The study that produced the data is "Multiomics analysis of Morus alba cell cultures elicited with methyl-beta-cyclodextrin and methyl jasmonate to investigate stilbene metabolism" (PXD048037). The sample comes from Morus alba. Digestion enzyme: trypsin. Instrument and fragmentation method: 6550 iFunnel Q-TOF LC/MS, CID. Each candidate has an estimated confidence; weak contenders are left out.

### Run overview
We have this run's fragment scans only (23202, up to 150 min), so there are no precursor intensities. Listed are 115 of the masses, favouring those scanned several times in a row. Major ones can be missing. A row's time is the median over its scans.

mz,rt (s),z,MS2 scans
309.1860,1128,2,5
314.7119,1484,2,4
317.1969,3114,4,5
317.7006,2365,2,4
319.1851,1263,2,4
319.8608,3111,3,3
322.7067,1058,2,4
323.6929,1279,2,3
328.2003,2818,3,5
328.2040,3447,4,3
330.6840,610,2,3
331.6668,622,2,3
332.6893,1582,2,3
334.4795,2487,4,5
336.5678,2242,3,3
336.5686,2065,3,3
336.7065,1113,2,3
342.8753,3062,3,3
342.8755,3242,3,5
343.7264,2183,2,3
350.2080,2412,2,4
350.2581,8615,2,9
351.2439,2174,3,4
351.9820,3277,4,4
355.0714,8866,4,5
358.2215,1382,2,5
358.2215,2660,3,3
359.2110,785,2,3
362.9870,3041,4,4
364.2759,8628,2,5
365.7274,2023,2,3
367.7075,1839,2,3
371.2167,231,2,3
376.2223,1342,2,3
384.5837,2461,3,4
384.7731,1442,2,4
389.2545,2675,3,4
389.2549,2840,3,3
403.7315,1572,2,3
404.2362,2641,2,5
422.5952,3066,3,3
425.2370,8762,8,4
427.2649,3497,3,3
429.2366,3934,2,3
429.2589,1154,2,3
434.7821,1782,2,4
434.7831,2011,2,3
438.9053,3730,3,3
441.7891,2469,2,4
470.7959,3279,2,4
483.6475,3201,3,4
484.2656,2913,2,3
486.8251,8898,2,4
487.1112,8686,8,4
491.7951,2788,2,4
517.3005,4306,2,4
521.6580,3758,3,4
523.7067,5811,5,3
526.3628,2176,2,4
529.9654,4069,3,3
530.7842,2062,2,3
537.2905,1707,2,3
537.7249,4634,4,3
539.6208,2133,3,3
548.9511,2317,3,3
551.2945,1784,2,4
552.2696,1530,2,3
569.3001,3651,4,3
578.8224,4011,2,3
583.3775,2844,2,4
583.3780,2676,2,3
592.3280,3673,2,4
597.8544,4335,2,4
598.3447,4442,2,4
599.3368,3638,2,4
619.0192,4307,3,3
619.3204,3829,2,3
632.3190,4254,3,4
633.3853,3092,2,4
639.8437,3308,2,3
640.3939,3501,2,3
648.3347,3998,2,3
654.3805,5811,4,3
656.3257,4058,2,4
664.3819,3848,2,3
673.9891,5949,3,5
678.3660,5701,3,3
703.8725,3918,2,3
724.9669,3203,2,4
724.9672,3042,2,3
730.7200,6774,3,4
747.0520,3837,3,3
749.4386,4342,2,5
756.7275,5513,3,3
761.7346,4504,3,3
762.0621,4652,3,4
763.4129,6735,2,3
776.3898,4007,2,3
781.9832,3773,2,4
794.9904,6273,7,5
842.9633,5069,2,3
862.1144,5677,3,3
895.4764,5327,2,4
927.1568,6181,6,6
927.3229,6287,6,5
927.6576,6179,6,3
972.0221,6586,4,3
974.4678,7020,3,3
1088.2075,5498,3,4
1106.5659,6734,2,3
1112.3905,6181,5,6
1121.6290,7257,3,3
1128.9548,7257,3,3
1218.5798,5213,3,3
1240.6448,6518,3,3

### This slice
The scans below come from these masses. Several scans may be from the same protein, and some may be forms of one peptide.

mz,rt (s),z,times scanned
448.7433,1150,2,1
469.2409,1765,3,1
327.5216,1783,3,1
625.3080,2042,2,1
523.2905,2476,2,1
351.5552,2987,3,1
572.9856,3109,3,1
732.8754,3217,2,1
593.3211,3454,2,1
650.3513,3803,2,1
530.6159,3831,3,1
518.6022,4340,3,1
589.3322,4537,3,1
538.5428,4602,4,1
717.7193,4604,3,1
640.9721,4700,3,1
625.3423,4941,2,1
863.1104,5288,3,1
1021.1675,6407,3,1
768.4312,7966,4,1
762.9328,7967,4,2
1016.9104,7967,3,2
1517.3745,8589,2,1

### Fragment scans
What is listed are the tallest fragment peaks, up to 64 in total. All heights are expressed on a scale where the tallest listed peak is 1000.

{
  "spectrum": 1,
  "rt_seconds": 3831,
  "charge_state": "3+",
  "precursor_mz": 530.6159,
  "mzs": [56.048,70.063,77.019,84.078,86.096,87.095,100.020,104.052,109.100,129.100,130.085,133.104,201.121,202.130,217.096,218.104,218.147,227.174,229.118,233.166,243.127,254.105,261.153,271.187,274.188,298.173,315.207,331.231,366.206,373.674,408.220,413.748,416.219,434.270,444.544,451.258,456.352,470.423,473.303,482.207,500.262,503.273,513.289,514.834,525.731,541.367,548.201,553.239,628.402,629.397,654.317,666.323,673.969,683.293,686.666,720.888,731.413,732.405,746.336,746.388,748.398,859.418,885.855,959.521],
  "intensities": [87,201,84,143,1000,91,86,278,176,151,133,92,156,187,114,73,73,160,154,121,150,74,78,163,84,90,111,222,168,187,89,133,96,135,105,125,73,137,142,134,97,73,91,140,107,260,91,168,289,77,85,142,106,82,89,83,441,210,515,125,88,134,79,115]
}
Putative IDs: {"MKELEDICSPIIAK": "99%"}
Interpreted peaks:
imm(L/I) 86.096
b6 746.336
y7 731.413
y6 628.402
imm(M) 104.052
y5 541.367
y3 331.231
imm(P) 70.063
b6^2 373.674
y7^2 366.206
y5^2 271.187
int. II 227.174
y2-NH3 201.121
int. DI 229.118
y1-H2O 129.100
b4-NH3^2 243.127
b7 859.418
y1-NH3 130.085
y8-H2O^2 413.748
y9 959.521
int. SPI 298.173
y13-H2O^2 720.888
y2 218.147

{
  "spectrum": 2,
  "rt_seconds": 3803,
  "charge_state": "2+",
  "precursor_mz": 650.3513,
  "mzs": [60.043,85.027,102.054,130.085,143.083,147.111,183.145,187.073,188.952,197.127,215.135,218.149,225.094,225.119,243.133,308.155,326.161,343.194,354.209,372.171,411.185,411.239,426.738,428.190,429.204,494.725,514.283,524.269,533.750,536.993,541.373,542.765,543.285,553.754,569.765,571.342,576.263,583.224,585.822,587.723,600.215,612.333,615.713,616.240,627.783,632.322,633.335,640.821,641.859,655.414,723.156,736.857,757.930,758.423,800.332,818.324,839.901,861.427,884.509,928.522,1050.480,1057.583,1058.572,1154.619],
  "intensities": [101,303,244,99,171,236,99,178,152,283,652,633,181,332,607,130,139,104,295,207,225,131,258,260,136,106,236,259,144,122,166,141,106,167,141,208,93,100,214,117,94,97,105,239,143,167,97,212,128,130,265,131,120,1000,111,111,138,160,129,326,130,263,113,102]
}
Putative IDs: {"ELEGLCNPIIAK": "99%"}
Interpreted peaks:
y7 758.423
a2 215.135
y2 218.149
b2 243.133
b2-H2O 225.119
y9 928.522
y10 1057.583
b5-H2O 524.269
a1 102.054
y1 147.111
b4-H2O 411.185
y11^2 585.822
b3 372.171
y5 541.373
b4 429.204
y6 655.414
y1-NH3 130.085

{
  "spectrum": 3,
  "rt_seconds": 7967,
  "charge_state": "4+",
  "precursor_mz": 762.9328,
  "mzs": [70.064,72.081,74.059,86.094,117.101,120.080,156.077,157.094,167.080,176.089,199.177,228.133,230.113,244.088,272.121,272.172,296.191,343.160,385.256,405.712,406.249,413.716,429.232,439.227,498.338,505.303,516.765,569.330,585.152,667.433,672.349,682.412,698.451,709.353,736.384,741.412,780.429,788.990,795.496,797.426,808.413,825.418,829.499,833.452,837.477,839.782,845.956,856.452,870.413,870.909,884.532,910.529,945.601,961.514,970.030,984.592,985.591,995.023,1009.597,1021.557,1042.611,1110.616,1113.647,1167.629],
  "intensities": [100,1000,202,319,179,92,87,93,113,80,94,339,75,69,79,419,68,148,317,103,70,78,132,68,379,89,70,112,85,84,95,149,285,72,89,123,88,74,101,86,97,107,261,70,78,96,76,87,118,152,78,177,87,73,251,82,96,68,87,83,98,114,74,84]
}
Putative IDs: {"VQDLLLLDVTPLSQGLETAGGVMTVLIPR": "99%"}
Interpreted peaks:
imm(V) 72.081
y2 272.172
y4 498.338
b2 228.133
imm(L/I) 86.094
y3 385.256
y6 698.451
y7 829.499
y19^2 970.030
imm(T) 74.059
b8 910.529
b6 682.412
b3 343.160
int. LDVT 429.232
b5 569.330
b7 795.496
imm(P) 70.064
y10 1042.611
y9 985.591
y17-NH3^2 856.452
b9 1009.597
int. TAG 230.113
y11 1113.647
y19-NH3^2 961.514
y7-H2O^2 406.249
b4-NH3 439.227

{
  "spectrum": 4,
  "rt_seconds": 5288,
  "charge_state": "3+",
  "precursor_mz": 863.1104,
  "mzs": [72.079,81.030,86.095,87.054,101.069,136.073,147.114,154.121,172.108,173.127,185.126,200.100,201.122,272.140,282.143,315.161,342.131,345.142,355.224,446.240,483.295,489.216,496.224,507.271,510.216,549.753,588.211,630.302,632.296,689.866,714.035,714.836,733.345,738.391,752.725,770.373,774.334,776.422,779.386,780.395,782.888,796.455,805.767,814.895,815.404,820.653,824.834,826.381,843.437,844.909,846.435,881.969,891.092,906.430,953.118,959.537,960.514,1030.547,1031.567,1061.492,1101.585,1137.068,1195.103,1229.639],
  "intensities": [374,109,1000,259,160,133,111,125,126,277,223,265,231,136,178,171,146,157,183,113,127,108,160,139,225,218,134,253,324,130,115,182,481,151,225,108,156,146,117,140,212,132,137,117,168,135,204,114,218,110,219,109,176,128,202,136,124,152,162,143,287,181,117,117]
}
Putative IDs: {"SINPDEAVAYGAAVQAAILTGEGNQK": "90%"}
Interpreted peaks:
imm(L/I) 86.095
y7 733.345
imm(V) 72.079
y6 632.296
y11 1101.585
a2 173.127
int. GAA 200.100
imm(N) 87.054
b2 201.122
b5-NH3 510.216
y8 846.435
y23^2 1137.068
b3 315.161
int. TGEG 345.142
y10 1030.547
y10-NH3^2 507.271
imm(Y) 136.073
y12 1229.639
b8 826.381
y4 446.240
y1 147.114

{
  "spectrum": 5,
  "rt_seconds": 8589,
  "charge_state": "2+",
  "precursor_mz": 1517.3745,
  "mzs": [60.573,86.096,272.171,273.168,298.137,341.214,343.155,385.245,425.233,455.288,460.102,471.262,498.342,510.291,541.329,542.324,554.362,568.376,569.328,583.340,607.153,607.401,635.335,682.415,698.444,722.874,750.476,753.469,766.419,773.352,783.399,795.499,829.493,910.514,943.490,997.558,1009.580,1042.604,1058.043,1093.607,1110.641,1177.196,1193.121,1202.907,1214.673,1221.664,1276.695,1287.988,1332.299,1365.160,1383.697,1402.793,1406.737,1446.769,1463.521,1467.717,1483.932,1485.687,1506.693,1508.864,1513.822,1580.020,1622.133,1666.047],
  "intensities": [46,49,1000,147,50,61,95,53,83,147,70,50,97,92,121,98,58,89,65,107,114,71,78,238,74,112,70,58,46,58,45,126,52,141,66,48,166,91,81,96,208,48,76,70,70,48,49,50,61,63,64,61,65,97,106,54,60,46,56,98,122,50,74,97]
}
Putative IDs: {"VQDLLLLDVTPLSLGIETAGGVMTVLIPR": "50%", "VQDLLLLDVTPLSLGLETAGGVMTVLIPR": "50%"}
These differ only by I and L, which have the same mass.
Interpreted peaks under the best match:
y2 272.171
b6 682.415
b10 1110.641
b9 1009.580
int. DLLL 455.288
b8 910.514
b7 795.499
y15 1513.822
a5 541.329
parent-NH3^2 1508.864
y4 498.342
b10-NH3 1093.607
b3 343.155
y10 1042.604
y6 698.444
y12 1214.673
b5 569.328
y7 829.493
imm(L/I) 86.096

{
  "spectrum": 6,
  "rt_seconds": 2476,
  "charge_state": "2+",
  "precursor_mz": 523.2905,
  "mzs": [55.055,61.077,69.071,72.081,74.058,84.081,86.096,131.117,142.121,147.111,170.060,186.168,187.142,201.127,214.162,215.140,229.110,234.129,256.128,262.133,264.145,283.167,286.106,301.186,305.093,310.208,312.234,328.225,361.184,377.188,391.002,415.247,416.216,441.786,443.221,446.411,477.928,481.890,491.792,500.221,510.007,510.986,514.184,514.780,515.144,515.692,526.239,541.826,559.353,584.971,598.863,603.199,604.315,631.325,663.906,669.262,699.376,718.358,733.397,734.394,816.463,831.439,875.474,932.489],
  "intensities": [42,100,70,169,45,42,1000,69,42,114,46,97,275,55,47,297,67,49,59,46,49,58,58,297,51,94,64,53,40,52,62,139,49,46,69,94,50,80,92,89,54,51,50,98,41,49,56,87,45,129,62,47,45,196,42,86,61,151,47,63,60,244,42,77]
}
Putative IDs: not identified

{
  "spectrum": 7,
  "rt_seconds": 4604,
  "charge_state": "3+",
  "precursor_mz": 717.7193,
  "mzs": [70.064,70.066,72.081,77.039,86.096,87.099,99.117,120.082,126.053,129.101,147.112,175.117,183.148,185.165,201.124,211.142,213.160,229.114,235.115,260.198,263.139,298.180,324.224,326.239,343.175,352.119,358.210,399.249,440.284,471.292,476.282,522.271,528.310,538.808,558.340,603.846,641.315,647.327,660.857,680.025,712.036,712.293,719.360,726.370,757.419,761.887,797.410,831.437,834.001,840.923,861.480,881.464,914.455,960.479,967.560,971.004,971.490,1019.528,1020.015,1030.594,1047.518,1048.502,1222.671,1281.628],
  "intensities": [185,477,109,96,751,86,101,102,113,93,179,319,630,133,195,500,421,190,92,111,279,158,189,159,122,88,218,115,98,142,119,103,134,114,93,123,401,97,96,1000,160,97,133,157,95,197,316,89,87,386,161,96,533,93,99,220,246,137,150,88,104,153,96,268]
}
Putative IDs: {"IPLFSAAGLPHSEIAAQIC[+57.0215]R": "99%"}
Interpreted peaks:
imm(L/I) 86.096
a2 183.148
y17^2 914.455
b2 211.142
imm(P) 70.066
y11^2 641.315
y16^2 840.923
y1 175.117
y15^2 797.410
y11 1281.628
y18^2 971.004
int. PLF 358.210
y14^2 761.887
b3 324.224
parent-NH3^3 712.036
y13^2 726.370
b4 471.292
y19^2 1019.528
y9 1047.518
imm(F) 120.082
b10 967.560
y5 647.327
b13^2 660.857
b8 757.419
y8 960.479
b5 558.340
int. PH 235.115
y7 831.437
imm(L/I) 13C 87.099

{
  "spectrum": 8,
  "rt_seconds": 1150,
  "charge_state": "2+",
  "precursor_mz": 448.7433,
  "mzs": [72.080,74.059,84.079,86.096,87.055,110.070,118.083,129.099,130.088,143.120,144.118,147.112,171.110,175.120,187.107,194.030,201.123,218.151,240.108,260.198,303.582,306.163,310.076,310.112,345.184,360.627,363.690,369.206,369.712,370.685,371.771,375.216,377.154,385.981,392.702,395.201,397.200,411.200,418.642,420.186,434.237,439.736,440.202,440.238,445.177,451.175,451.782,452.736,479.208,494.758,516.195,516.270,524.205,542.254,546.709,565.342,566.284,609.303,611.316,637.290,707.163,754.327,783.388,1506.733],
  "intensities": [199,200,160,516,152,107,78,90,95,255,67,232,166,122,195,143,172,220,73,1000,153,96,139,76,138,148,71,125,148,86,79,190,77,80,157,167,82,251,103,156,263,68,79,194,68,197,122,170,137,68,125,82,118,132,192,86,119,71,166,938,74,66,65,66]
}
Putative IDs: {"IGDHVDIK": "90%"}
Interpreted peaks:
y2 260.198
b6 637.290
imm(L/I) 86.096
a2 143.120
y1 147.112
imm(V) 72.080
parent-NH3^2 440.238
y3 375.216
b2 171.110
imm(H) 110.070
y1-NH3 130.088
int. GDH 310.112
y6^2 363.690
parent-H2O^2 439.736
y7 783.388

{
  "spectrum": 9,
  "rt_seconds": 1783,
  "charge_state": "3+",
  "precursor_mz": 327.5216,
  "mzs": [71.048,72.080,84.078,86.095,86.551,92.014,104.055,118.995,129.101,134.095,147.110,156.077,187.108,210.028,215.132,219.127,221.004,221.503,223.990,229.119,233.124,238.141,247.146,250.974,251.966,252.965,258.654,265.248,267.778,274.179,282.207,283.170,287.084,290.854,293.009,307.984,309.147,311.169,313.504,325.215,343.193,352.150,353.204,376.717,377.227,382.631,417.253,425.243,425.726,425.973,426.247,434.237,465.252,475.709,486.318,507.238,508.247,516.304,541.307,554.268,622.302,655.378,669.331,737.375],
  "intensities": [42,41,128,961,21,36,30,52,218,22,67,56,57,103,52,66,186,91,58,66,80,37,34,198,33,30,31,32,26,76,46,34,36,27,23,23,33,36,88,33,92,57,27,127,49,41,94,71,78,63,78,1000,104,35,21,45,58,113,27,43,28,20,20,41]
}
Putative IDs: {"LDVHVGNVK": "90%"}
Interpreted peaks:
y8^2 434.237
imm(L/I) 86.095
y1-H2O 129.101
y7^2 376.717
y5 516.304
b4 465.252
y4 417.253
y3-NH3 343.193
b4^2 233.124
y8-NH3^2 425.726
y1 147.110
b2 229.119
imm(V) 72.080
b6^2 311.169
y5^2 258.654

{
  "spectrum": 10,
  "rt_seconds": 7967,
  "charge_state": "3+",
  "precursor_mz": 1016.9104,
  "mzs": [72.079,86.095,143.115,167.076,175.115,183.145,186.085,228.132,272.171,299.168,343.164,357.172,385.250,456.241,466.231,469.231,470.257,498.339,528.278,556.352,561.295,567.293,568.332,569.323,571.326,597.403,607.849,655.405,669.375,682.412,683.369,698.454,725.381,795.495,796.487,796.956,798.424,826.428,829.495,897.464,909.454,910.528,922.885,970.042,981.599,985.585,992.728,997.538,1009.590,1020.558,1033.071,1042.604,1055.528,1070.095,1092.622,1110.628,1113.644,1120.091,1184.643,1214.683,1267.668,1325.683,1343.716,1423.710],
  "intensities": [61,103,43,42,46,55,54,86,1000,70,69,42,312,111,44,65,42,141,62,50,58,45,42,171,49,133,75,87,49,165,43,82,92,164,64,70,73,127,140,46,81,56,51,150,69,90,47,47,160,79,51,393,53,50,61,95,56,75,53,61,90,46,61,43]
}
The same neutral mass as scan 3, in a different charge state and at about the same time. Shared peaks include that scan's y3, y4, y6, y7, y9, y10, y11 and y19^2.
Putative IDs: {"VQDLLLLDVTPLSQGLETAGGVMTVLIPR": "99%"}
Interpreted peaks:
y2 272.171
y10 1042.604
y3 385.250
b5 569.323
b6 682.412
b7 795.495
b9 1009.590
y19^2 970.042
y4 498.339
y7 829.495
y5 597.403
b4 456.241
imm(L/I) 86.095
b10 1110.628
y9 985.585
b2 228.132
y6 698.454
y20^2 1020.558
y12^2 607.849
int. QGL 299.168
a9 981.599
b3 343.164
y13 1343.716
imm(V) 72.079
y12 1214.683
b10-H2O 1092.622
y11 1113.644
b8 910.528
int. QG 186.085
y21^2 1070.095
int. QDLL 470.257

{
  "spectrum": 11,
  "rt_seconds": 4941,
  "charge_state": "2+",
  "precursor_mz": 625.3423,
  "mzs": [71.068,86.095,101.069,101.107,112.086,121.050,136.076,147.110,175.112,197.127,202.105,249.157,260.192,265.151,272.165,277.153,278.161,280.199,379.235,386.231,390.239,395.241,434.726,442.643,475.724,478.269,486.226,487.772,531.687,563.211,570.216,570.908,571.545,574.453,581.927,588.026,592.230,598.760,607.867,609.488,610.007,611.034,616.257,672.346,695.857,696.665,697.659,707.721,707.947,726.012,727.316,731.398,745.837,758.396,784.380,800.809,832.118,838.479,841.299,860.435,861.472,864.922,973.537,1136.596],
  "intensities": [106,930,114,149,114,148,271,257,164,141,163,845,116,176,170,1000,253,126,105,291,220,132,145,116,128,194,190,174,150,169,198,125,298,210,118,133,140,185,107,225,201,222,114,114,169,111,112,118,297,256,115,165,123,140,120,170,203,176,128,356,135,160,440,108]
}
Putative IDs: {"LYIEDWIGLK": "90%"}
Interpreted peaks:
b2 277.153
imm(L/I) 86.095
a2 249.157
y8 973.537
y7 860.435
imm(Y) 136.076
y1 147.110
b3 390.239
y8-H2O^2 478.269
y6 731.398
imm(K) 101.107
y2 260.192
y9 1136.596

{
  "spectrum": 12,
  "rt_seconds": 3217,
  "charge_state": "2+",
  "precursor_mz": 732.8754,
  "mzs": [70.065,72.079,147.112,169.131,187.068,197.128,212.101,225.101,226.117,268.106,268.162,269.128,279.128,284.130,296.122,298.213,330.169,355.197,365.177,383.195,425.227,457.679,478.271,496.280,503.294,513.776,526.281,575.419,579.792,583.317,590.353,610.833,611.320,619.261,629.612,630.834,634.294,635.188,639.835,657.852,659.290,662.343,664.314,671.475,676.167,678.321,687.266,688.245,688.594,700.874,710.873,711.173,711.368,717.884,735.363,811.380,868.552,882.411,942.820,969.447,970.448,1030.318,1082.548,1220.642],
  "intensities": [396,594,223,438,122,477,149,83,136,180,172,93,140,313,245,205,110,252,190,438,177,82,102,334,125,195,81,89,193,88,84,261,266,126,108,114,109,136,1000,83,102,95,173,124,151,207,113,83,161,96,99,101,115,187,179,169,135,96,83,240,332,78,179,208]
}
Putative IDs: {"DAPVLSFTEEQTK": "90%"}
Interpreted peaks:
y11^2 639.835
imm(V) 72.079
b4 383.195
imm(P) 70.065
b5 496.280
a4 355.197
y8 969.447
y1 147.112
b4-H2O 365.177
y9 1082.548
y6 735.363
b2 187.068
y11-H2O^2 630.834
y5 634.294
b5-H2O 478.271
y7 882.411
b6 583.317

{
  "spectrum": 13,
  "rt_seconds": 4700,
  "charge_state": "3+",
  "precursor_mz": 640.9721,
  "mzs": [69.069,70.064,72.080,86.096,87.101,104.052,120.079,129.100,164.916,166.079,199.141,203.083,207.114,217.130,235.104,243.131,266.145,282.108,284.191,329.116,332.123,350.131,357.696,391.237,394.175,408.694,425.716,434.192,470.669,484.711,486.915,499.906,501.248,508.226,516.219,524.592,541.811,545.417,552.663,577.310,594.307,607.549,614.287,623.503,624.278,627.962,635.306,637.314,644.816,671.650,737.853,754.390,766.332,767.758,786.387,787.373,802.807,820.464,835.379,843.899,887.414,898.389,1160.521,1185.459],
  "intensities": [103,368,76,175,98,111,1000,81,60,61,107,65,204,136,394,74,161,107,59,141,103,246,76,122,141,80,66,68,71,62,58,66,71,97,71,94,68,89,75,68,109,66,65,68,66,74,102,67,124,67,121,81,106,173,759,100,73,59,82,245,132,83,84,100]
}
Putative IDs: not identified

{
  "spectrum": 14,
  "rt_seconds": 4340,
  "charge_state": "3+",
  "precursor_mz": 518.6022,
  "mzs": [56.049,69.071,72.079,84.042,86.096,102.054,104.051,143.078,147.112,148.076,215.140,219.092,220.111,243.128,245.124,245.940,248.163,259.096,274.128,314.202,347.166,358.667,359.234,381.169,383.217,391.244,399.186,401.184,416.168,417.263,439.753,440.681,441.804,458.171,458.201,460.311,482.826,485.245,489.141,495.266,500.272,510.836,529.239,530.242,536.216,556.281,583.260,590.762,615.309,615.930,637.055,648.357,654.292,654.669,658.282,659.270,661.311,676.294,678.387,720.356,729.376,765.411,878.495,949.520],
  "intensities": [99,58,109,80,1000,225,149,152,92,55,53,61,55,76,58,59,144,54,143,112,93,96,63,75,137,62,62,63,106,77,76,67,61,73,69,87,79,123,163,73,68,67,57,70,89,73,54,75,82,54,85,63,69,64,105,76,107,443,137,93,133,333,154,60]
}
Putative IDs: {"QFAAEEISSMVLTK": "99%"}
Interpreted peaks:
imm(L/I) 86.096
b6 676.294
y7 765.411
imm(E) 102.054
y8 878.495
imm(M) 104.051
y2 248.163
y7^2 383.217
y6 678.387
imm(V) 72.079
b6-H2O 658.282
b3 347.166
y1 147.112
y4 460.311
b6-NH3 659.270
y8^2 439.753
y9-H2O^2 495.266
b4-NH3 401.184
b5-H2O 529.239
int. LT 215.140

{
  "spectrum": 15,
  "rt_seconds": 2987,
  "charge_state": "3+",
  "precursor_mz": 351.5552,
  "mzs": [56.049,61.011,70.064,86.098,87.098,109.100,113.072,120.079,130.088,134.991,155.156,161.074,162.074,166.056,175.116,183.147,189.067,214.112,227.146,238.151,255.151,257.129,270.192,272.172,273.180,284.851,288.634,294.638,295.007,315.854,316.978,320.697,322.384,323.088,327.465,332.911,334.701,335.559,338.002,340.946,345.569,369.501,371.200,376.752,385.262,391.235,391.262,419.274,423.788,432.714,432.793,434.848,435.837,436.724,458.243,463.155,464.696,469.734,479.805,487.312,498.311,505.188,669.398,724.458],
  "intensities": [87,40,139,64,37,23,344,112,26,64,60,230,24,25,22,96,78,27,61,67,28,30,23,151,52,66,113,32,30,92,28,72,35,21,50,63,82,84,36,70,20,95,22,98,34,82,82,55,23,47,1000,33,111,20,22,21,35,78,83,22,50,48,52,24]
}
Putative IDs: {"GMLRPLLPR": "85%"}
Interpreted peaks:
y7^2 432.793
a2 161.074
y2 272.172
imm(P) 70.064
b6^2 334.701
b7^2 391.235
b2 189.067
imm(L/I) 86.098
y8^2 498.311
y3 385.262
y1 175.116

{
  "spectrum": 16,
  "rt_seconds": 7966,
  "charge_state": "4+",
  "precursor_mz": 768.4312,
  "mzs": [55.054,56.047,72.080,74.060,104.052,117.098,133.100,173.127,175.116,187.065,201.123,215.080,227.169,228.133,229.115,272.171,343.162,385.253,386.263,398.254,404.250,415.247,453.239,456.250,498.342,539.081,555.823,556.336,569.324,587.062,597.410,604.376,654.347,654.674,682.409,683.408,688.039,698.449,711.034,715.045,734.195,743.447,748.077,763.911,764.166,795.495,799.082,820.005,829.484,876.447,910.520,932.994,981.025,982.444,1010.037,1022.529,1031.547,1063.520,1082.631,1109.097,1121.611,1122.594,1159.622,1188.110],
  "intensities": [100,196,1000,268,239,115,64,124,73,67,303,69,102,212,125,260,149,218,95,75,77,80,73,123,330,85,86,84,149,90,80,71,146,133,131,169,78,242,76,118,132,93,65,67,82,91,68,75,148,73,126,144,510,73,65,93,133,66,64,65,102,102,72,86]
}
Against scan 10, the neutral mass is about 21.99 Da heavier. The peaks in common include scan 10's b7, b8, y2, y3, y4, y5, y6 and y7. Shifted by that mass, divided by the ion's charge: scan 10's y19^2 to 981.025, y20^2 to 1031.547.
Putative IDs: {"VQDLLLLDVTPLSQGLETAGGVMTVLIPR and a sodium ion in place of a proton (+21.982 Da), position not fixed by the fragments": "90%"}
Interpreted peaks:
imm(V) 72.080
y19^2 981.025
y4 498.342
int. VT 201.123
imm(T) 74.060
y2 272.171
y6 698.449
imm(M) 104.052
y3 385.253
b2 228.133
b3 343.162
b5 569.324
y7 829.484
y20^2 1031.547
b6 682.409
b8 910.520
int. DL 229.115
int. VT-CO 173.127
b4 456.250
y20-H2O^2 1022.529
b7 795.495
parent-NH3^4 764.166
y7^2 415.247
y5 597.410
y1 175.116
parent-H2O^4 763.911

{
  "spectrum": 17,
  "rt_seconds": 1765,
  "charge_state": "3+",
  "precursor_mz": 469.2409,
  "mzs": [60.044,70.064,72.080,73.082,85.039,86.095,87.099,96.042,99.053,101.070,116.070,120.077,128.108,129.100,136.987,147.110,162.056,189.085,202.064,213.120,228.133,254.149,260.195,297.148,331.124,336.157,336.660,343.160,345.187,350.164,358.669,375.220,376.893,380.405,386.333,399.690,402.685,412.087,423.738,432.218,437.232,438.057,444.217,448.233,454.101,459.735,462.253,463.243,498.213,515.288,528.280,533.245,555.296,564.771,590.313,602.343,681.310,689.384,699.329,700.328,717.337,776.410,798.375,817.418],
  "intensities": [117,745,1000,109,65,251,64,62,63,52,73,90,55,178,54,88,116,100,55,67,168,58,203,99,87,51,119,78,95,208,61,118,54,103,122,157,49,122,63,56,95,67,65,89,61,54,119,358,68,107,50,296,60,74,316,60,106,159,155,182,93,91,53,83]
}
Putative IDs: {"RFNDPSVQSDIK": "99%"}
Interpreted peaks:
imm(V) 72.080
imm(P) 70.064
parent-H2O^3 463.243
y5 590.313
b4 533.245
imm(L/I) 86.095
b6-H2O^2 350.164
y2 260.195
int. VQ 228.133
y6 689.384
b7-H2O^2 399.690
b6-H2O 699.329
y4 462.253
y3 375.220
imm(S) 60.044
imm(V) 13C 73.082
y6^2 345.187
y8^2 437.232
b6 717.337
y7 776.410
imm(F) 120.077
y1 147.110
int. QSD 331.124
b7-H2O 798.375
imm(Q) 101.070

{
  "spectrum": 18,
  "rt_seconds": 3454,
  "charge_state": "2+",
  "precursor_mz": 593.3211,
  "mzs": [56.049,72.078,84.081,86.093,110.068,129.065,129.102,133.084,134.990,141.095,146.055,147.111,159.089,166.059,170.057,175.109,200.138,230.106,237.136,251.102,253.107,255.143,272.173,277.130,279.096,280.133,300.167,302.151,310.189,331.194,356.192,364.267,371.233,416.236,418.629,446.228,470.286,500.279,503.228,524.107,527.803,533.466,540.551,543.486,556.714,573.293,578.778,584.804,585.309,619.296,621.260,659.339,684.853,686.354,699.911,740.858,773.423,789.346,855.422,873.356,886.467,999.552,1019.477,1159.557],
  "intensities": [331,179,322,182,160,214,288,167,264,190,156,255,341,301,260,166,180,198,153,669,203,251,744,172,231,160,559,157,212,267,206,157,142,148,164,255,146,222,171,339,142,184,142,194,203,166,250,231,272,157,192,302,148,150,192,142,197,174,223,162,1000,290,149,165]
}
Putative IDs: {"WINLNVDPSK": "99%"}
Interpreted peaks:
y8 886.467
a2 272.173
b2 300.167
imm(W) 159.089
imm(K-NH3) 84.081
y6 659.339
y9 999.552
y1-H2O 129.102
parent-NH3^2 13C 585.309
y3 331.194
y4 446.228
y1 147.111
parent-NH3^2 584.804
b7 855.422
y9^2 500.279
imm(L/I) 86.093

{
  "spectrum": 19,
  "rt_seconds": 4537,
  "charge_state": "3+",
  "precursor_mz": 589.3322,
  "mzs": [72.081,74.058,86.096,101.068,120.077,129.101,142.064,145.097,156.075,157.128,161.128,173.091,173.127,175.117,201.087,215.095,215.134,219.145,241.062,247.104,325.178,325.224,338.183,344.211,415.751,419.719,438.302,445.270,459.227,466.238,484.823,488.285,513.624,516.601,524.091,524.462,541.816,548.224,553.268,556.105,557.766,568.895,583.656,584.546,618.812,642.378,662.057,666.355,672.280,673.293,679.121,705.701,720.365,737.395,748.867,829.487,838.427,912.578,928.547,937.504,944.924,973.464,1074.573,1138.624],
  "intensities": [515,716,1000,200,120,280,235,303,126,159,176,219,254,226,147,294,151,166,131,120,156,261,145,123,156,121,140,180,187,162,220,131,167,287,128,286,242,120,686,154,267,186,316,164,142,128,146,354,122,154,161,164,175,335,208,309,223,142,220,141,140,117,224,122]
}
Putative IDs: {"KPVYLLDVTALSQYR": "99%"}
Interpreted peaks:
imm(L/I) 86.096
y4 553.268
imm(V) 72.081
y5 666.355
y6 737.395
parent-NH3^3 583.656
b7 829.487
b3 325.224
b10-H2O^2 541.816
y1 175.117
y7 838.427
b8 928.547
y6-NH3 720.365
y3 466.238
y2 338.183
y8 937.504
b4 488.285
b12-NH3^2 642.378
y7^2 419.719

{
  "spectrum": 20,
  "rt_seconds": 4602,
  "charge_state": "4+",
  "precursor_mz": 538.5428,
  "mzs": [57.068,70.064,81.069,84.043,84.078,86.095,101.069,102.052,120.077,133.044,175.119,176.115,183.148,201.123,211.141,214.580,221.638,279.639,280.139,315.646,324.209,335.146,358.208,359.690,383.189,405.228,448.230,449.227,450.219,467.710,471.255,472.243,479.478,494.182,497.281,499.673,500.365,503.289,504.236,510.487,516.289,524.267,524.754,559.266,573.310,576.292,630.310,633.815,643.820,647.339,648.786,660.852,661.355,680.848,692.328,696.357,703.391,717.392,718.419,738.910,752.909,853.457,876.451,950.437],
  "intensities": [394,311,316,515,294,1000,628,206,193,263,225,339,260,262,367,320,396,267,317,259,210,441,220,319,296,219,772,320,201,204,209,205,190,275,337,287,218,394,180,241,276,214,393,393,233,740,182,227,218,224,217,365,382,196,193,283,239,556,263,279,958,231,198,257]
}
The same neutral mass as scan 7, in a different charge state and at about the same time. Shared peaks include that scan's b2, b13^2, y1 and y5.
Putative IDs: {"IPLFSAAGLPHSEIAAQIC[+57.0215]R": "90%"}
Interpreted peaks:
imm(L/I) 86.095
b15^2 752.909
y3 448.230
y4 576.292
b14^2 717.392
imm(E-H2O) 84.043
y2 335.146
y4-NH3 559.266
b13^2 13C 661.355
b2 211.141
b13^2 660.852
y6^2 359.690
y4-NH3^2 280.139
imm(P) 70.064
imm(C(cam)) 133.044
a2 183.148
y1 175.119
y5 647.339
y9^2 524.267
y8-NH3^2 472.243
y5-NH3 630.310

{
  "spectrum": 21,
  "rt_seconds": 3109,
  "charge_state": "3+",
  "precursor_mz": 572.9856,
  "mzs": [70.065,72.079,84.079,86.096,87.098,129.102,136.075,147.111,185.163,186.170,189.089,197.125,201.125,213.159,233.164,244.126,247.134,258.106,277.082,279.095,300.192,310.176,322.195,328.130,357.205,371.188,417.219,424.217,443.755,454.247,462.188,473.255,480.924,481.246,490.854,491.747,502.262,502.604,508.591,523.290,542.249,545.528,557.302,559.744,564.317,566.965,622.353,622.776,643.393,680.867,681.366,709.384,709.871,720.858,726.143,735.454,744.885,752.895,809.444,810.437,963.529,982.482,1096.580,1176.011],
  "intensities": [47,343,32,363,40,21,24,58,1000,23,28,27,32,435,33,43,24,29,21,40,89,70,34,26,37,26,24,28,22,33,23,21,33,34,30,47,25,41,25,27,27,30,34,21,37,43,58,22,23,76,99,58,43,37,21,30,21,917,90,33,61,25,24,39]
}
Putative IDs: {"VISGPGDKPMIVVNYK": "99%"}
Interpreted peaks:
a2 185.163
y14^2 752.895
b2 213.159
imm(L/I) 86.096
imm(V) 72.079
y12^2 13C 681.366
y15^2 809.444
b3 300.192
y12^2 680.867
y2 310.176
y8 963.529
y5 622.353
y13^2 709.384
y1 147.111
imm(P) 70.065
b10^2 491.747
imm(L/I) 13C 87.098
int. IS 201.125
y6 735.454
y3 424.217
y4 523.290
y14^3 502.262
imm(Y) 136.075
y1-H2O 129.102
y13^3 473.255

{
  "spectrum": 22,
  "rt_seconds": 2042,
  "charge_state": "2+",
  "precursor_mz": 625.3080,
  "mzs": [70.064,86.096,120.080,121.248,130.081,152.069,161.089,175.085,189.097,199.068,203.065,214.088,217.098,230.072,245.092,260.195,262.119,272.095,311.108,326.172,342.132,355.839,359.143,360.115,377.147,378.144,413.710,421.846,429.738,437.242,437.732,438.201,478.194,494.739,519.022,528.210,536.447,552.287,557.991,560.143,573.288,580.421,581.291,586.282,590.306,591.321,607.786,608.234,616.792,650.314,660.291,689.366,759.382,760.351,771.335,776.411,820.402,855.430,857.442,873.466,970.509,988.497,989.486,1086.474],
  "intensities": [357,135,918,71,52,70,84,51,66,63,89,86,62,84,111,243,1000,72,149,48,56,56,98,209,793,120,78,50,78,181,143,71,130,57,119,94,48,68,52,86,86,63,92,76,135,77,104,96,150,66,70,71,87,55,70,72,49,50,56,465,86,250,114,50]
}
Compared with scan 17, the neutral mass is about 156.10 Da lighter. The peaks in common include scan 17's y2, y5, y7 and y8^2. Shifted by that mass: that scan's b4 to 377.147 (b3 here).
Putative IDs: {"FNDPSVQSDIK": "99%"}
Interpreted peaks:
b2 262.119
imm(F) 120.080
b3 377.147
y8 873.466
imm(P) 70.064
y9 988.497
y2 260.195
b3-NH3 360.115
y8^2 437.242
parent-NH3^2 616.792
imm(L/I) 86.096
y5 590.306
b2-NH3 245.092
int. SD 203.065
y7-NH3 759.382
y5-NH3 573.288
y7 776.411
b6 660.291
b7-NH3 771.335
b10-NH3 1086.474

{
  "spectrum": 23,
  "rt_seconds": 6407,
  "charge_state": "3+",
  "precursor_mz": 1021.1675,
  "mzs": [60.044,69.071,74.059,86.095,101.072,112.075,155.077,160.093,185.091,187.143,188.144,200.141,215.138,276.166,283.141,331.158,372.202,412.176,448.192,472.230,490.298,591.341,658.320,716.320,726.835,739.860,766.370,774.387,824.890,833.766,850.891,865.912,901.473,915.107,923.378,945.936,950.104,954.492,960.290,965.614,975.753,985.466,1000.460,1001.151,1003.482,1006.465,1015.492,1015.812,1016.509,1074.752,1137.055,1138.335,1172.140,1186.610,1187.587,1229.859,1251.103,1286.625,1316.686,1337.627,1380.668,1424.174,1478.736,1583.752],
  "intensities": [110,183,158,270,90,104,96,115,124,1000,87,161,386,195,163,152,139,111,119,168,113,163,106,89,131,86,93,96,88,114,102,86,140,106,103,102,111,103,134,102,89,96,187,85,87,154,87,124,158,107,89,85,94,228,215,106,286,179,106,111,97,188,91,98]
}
Putative IDs: {"TLSSTAQTTIEIDSLYEGIDFYTTITR with a sodium ion in place of a proton (+21.982 Da) (unlocalised)": "40%"}
Interpreted peaks:
a2 187.143
b2 215.138
y21^2 1251.103
imm(L/I) 86.095
y10 1186.610
y2 276.166
y25^2 1424.174
y22^2 1286.625
y5 591.341
a1 74.059
y8 1016.509
int. QTT 331.158
y7 901.473
y4 490.298
imm(S) 60.044
y11^2 658.320
b15 1583.752
y24^2 1380.668
y12 1478.736
imm(Q) 101.072
parent-NH3^3 1015.492
a2 13C 188.144
y12^2 739.860

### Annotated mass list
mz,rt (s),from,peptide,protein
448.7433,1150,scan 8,IGDHVDIK,60S ribosomal protein L21-2 (W9RQ16)
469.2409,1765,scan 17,RFNDPSVQSDIK,a variant or close relative of Heat shock 70 kDa protein 4 (W9R5Z5)
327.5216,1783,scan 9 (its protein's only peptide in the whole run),LDVHVGNVK,Malate dehydrogenase (W9QHK5) (rests on one peptide)
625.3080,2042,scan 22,FNDPSVQSDIK,a variant or close relative of Heat shock 70 kDa protein 4 (W9R5Z5)
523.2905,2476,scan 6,no label,-
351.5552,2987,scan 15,GMLRPLLPR,Putative quinone-oxidoreductase-like protein (W9RDN0)
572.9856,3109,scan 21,VISGPGDKPMIVVNYK,a variant or close relative of Heat shock 70 kDa protein 4 (W9R5Z5)
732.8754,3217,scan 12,DAPVLSFTEEQTK,TOM1-like protein 2 (W9QN04)
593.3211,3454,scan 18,WINLNVDPSK,Uncharacterized protein (W9RYL9)
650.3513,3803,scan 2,ELEGLCNPIIAK,a variant or close relative of Heat shock 70 kDa protein 4 (W9R5Z5)
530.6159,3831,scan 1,MKELEDICSPIIAK,a variant or close relative of Heat shock 70 kDa protein 4 (W9R5Z5)
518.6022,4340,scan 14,QFAAEEISSMVLTK,a variant or close relative of Heat shock 70 kDa protein 4 (W9R5Z5)
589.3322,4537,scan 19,KPVYLLDVTALSQYR,Uncharacterized protein (W9RYL9)
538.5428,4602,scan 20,IPLFSAAGLPHSEIAAQIC[+57.0215]R,V-type proton ATPase subunit (W9QL95)
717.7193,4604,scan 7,IPLFSAAGLPHSEIAAQIC[+57.0215]R,V-type proton ATPase subunit (W9QL95)
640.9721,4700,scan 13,no label,-
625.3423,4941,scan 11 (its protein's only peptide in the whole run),LYIEDWIGLK,Palmitoyl-protein thioesterase 1 (W9RPZ1) (rests on one peptide)
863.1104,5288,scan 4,SINPDEAVAYGAAVQAAILTGEGNQK,a variant or close relative of Heat shock 70 kDa protein 4 (W9R5Z5)
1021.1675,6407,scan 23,"TLSSTAQTTIEIDSLYEGIDFYTTITR, carrying a sodium ion in place of a proton (+21.982 Da) at an undetermined site (only a guess)","Heat shock 70 kDa protein 4 (W9R5Z5), if the peptide is right"
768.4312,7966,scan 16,VQDLLLLDVTPLSQGLETAGGVMTVLIPR with a sodium ion in place of a proton (+21.982 Da); the site is not settled,a variant or close relative of Heat shock 70 kDa protein 4 (W9R5Z5)
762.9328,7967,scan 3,VQDLLLLDVTPLSQGLETAGGVMTVLIPR,a variant or close relative of Heat shock 70 kDa protein 4 (W9R5Z5)
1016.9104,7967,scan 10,VQDLLLLDVTPLSQGLETAGGVMTVLIPR,a variant or close relative of Heat shock 70 kDa protein 4 (W9R5Z5)
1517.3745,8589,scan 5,VQDLLLLDVTPLSLGIETAGGVMTVLIPR (I or L uncertain),a variant or close relative of Heat shock 70 kDa protein 4 (W9R5Z5)

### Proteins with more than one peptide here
- Scans 1, 2, 3, 4, 5, 10, 14, 16, 17, 21 and 22: 9 peptides of Heat shock 70 kDa protein 4 (L484_026327, W9R5Z5, Morus notabilis) or of its close relatives. Scan 23 may belong here too.
- Scans 18 and 19: 2 peptides of Uncharacterized protein (L484_004794, W9RYL9, Morus notabilis). These scans cover residues 251-260 and 317-331 of its 370 residues.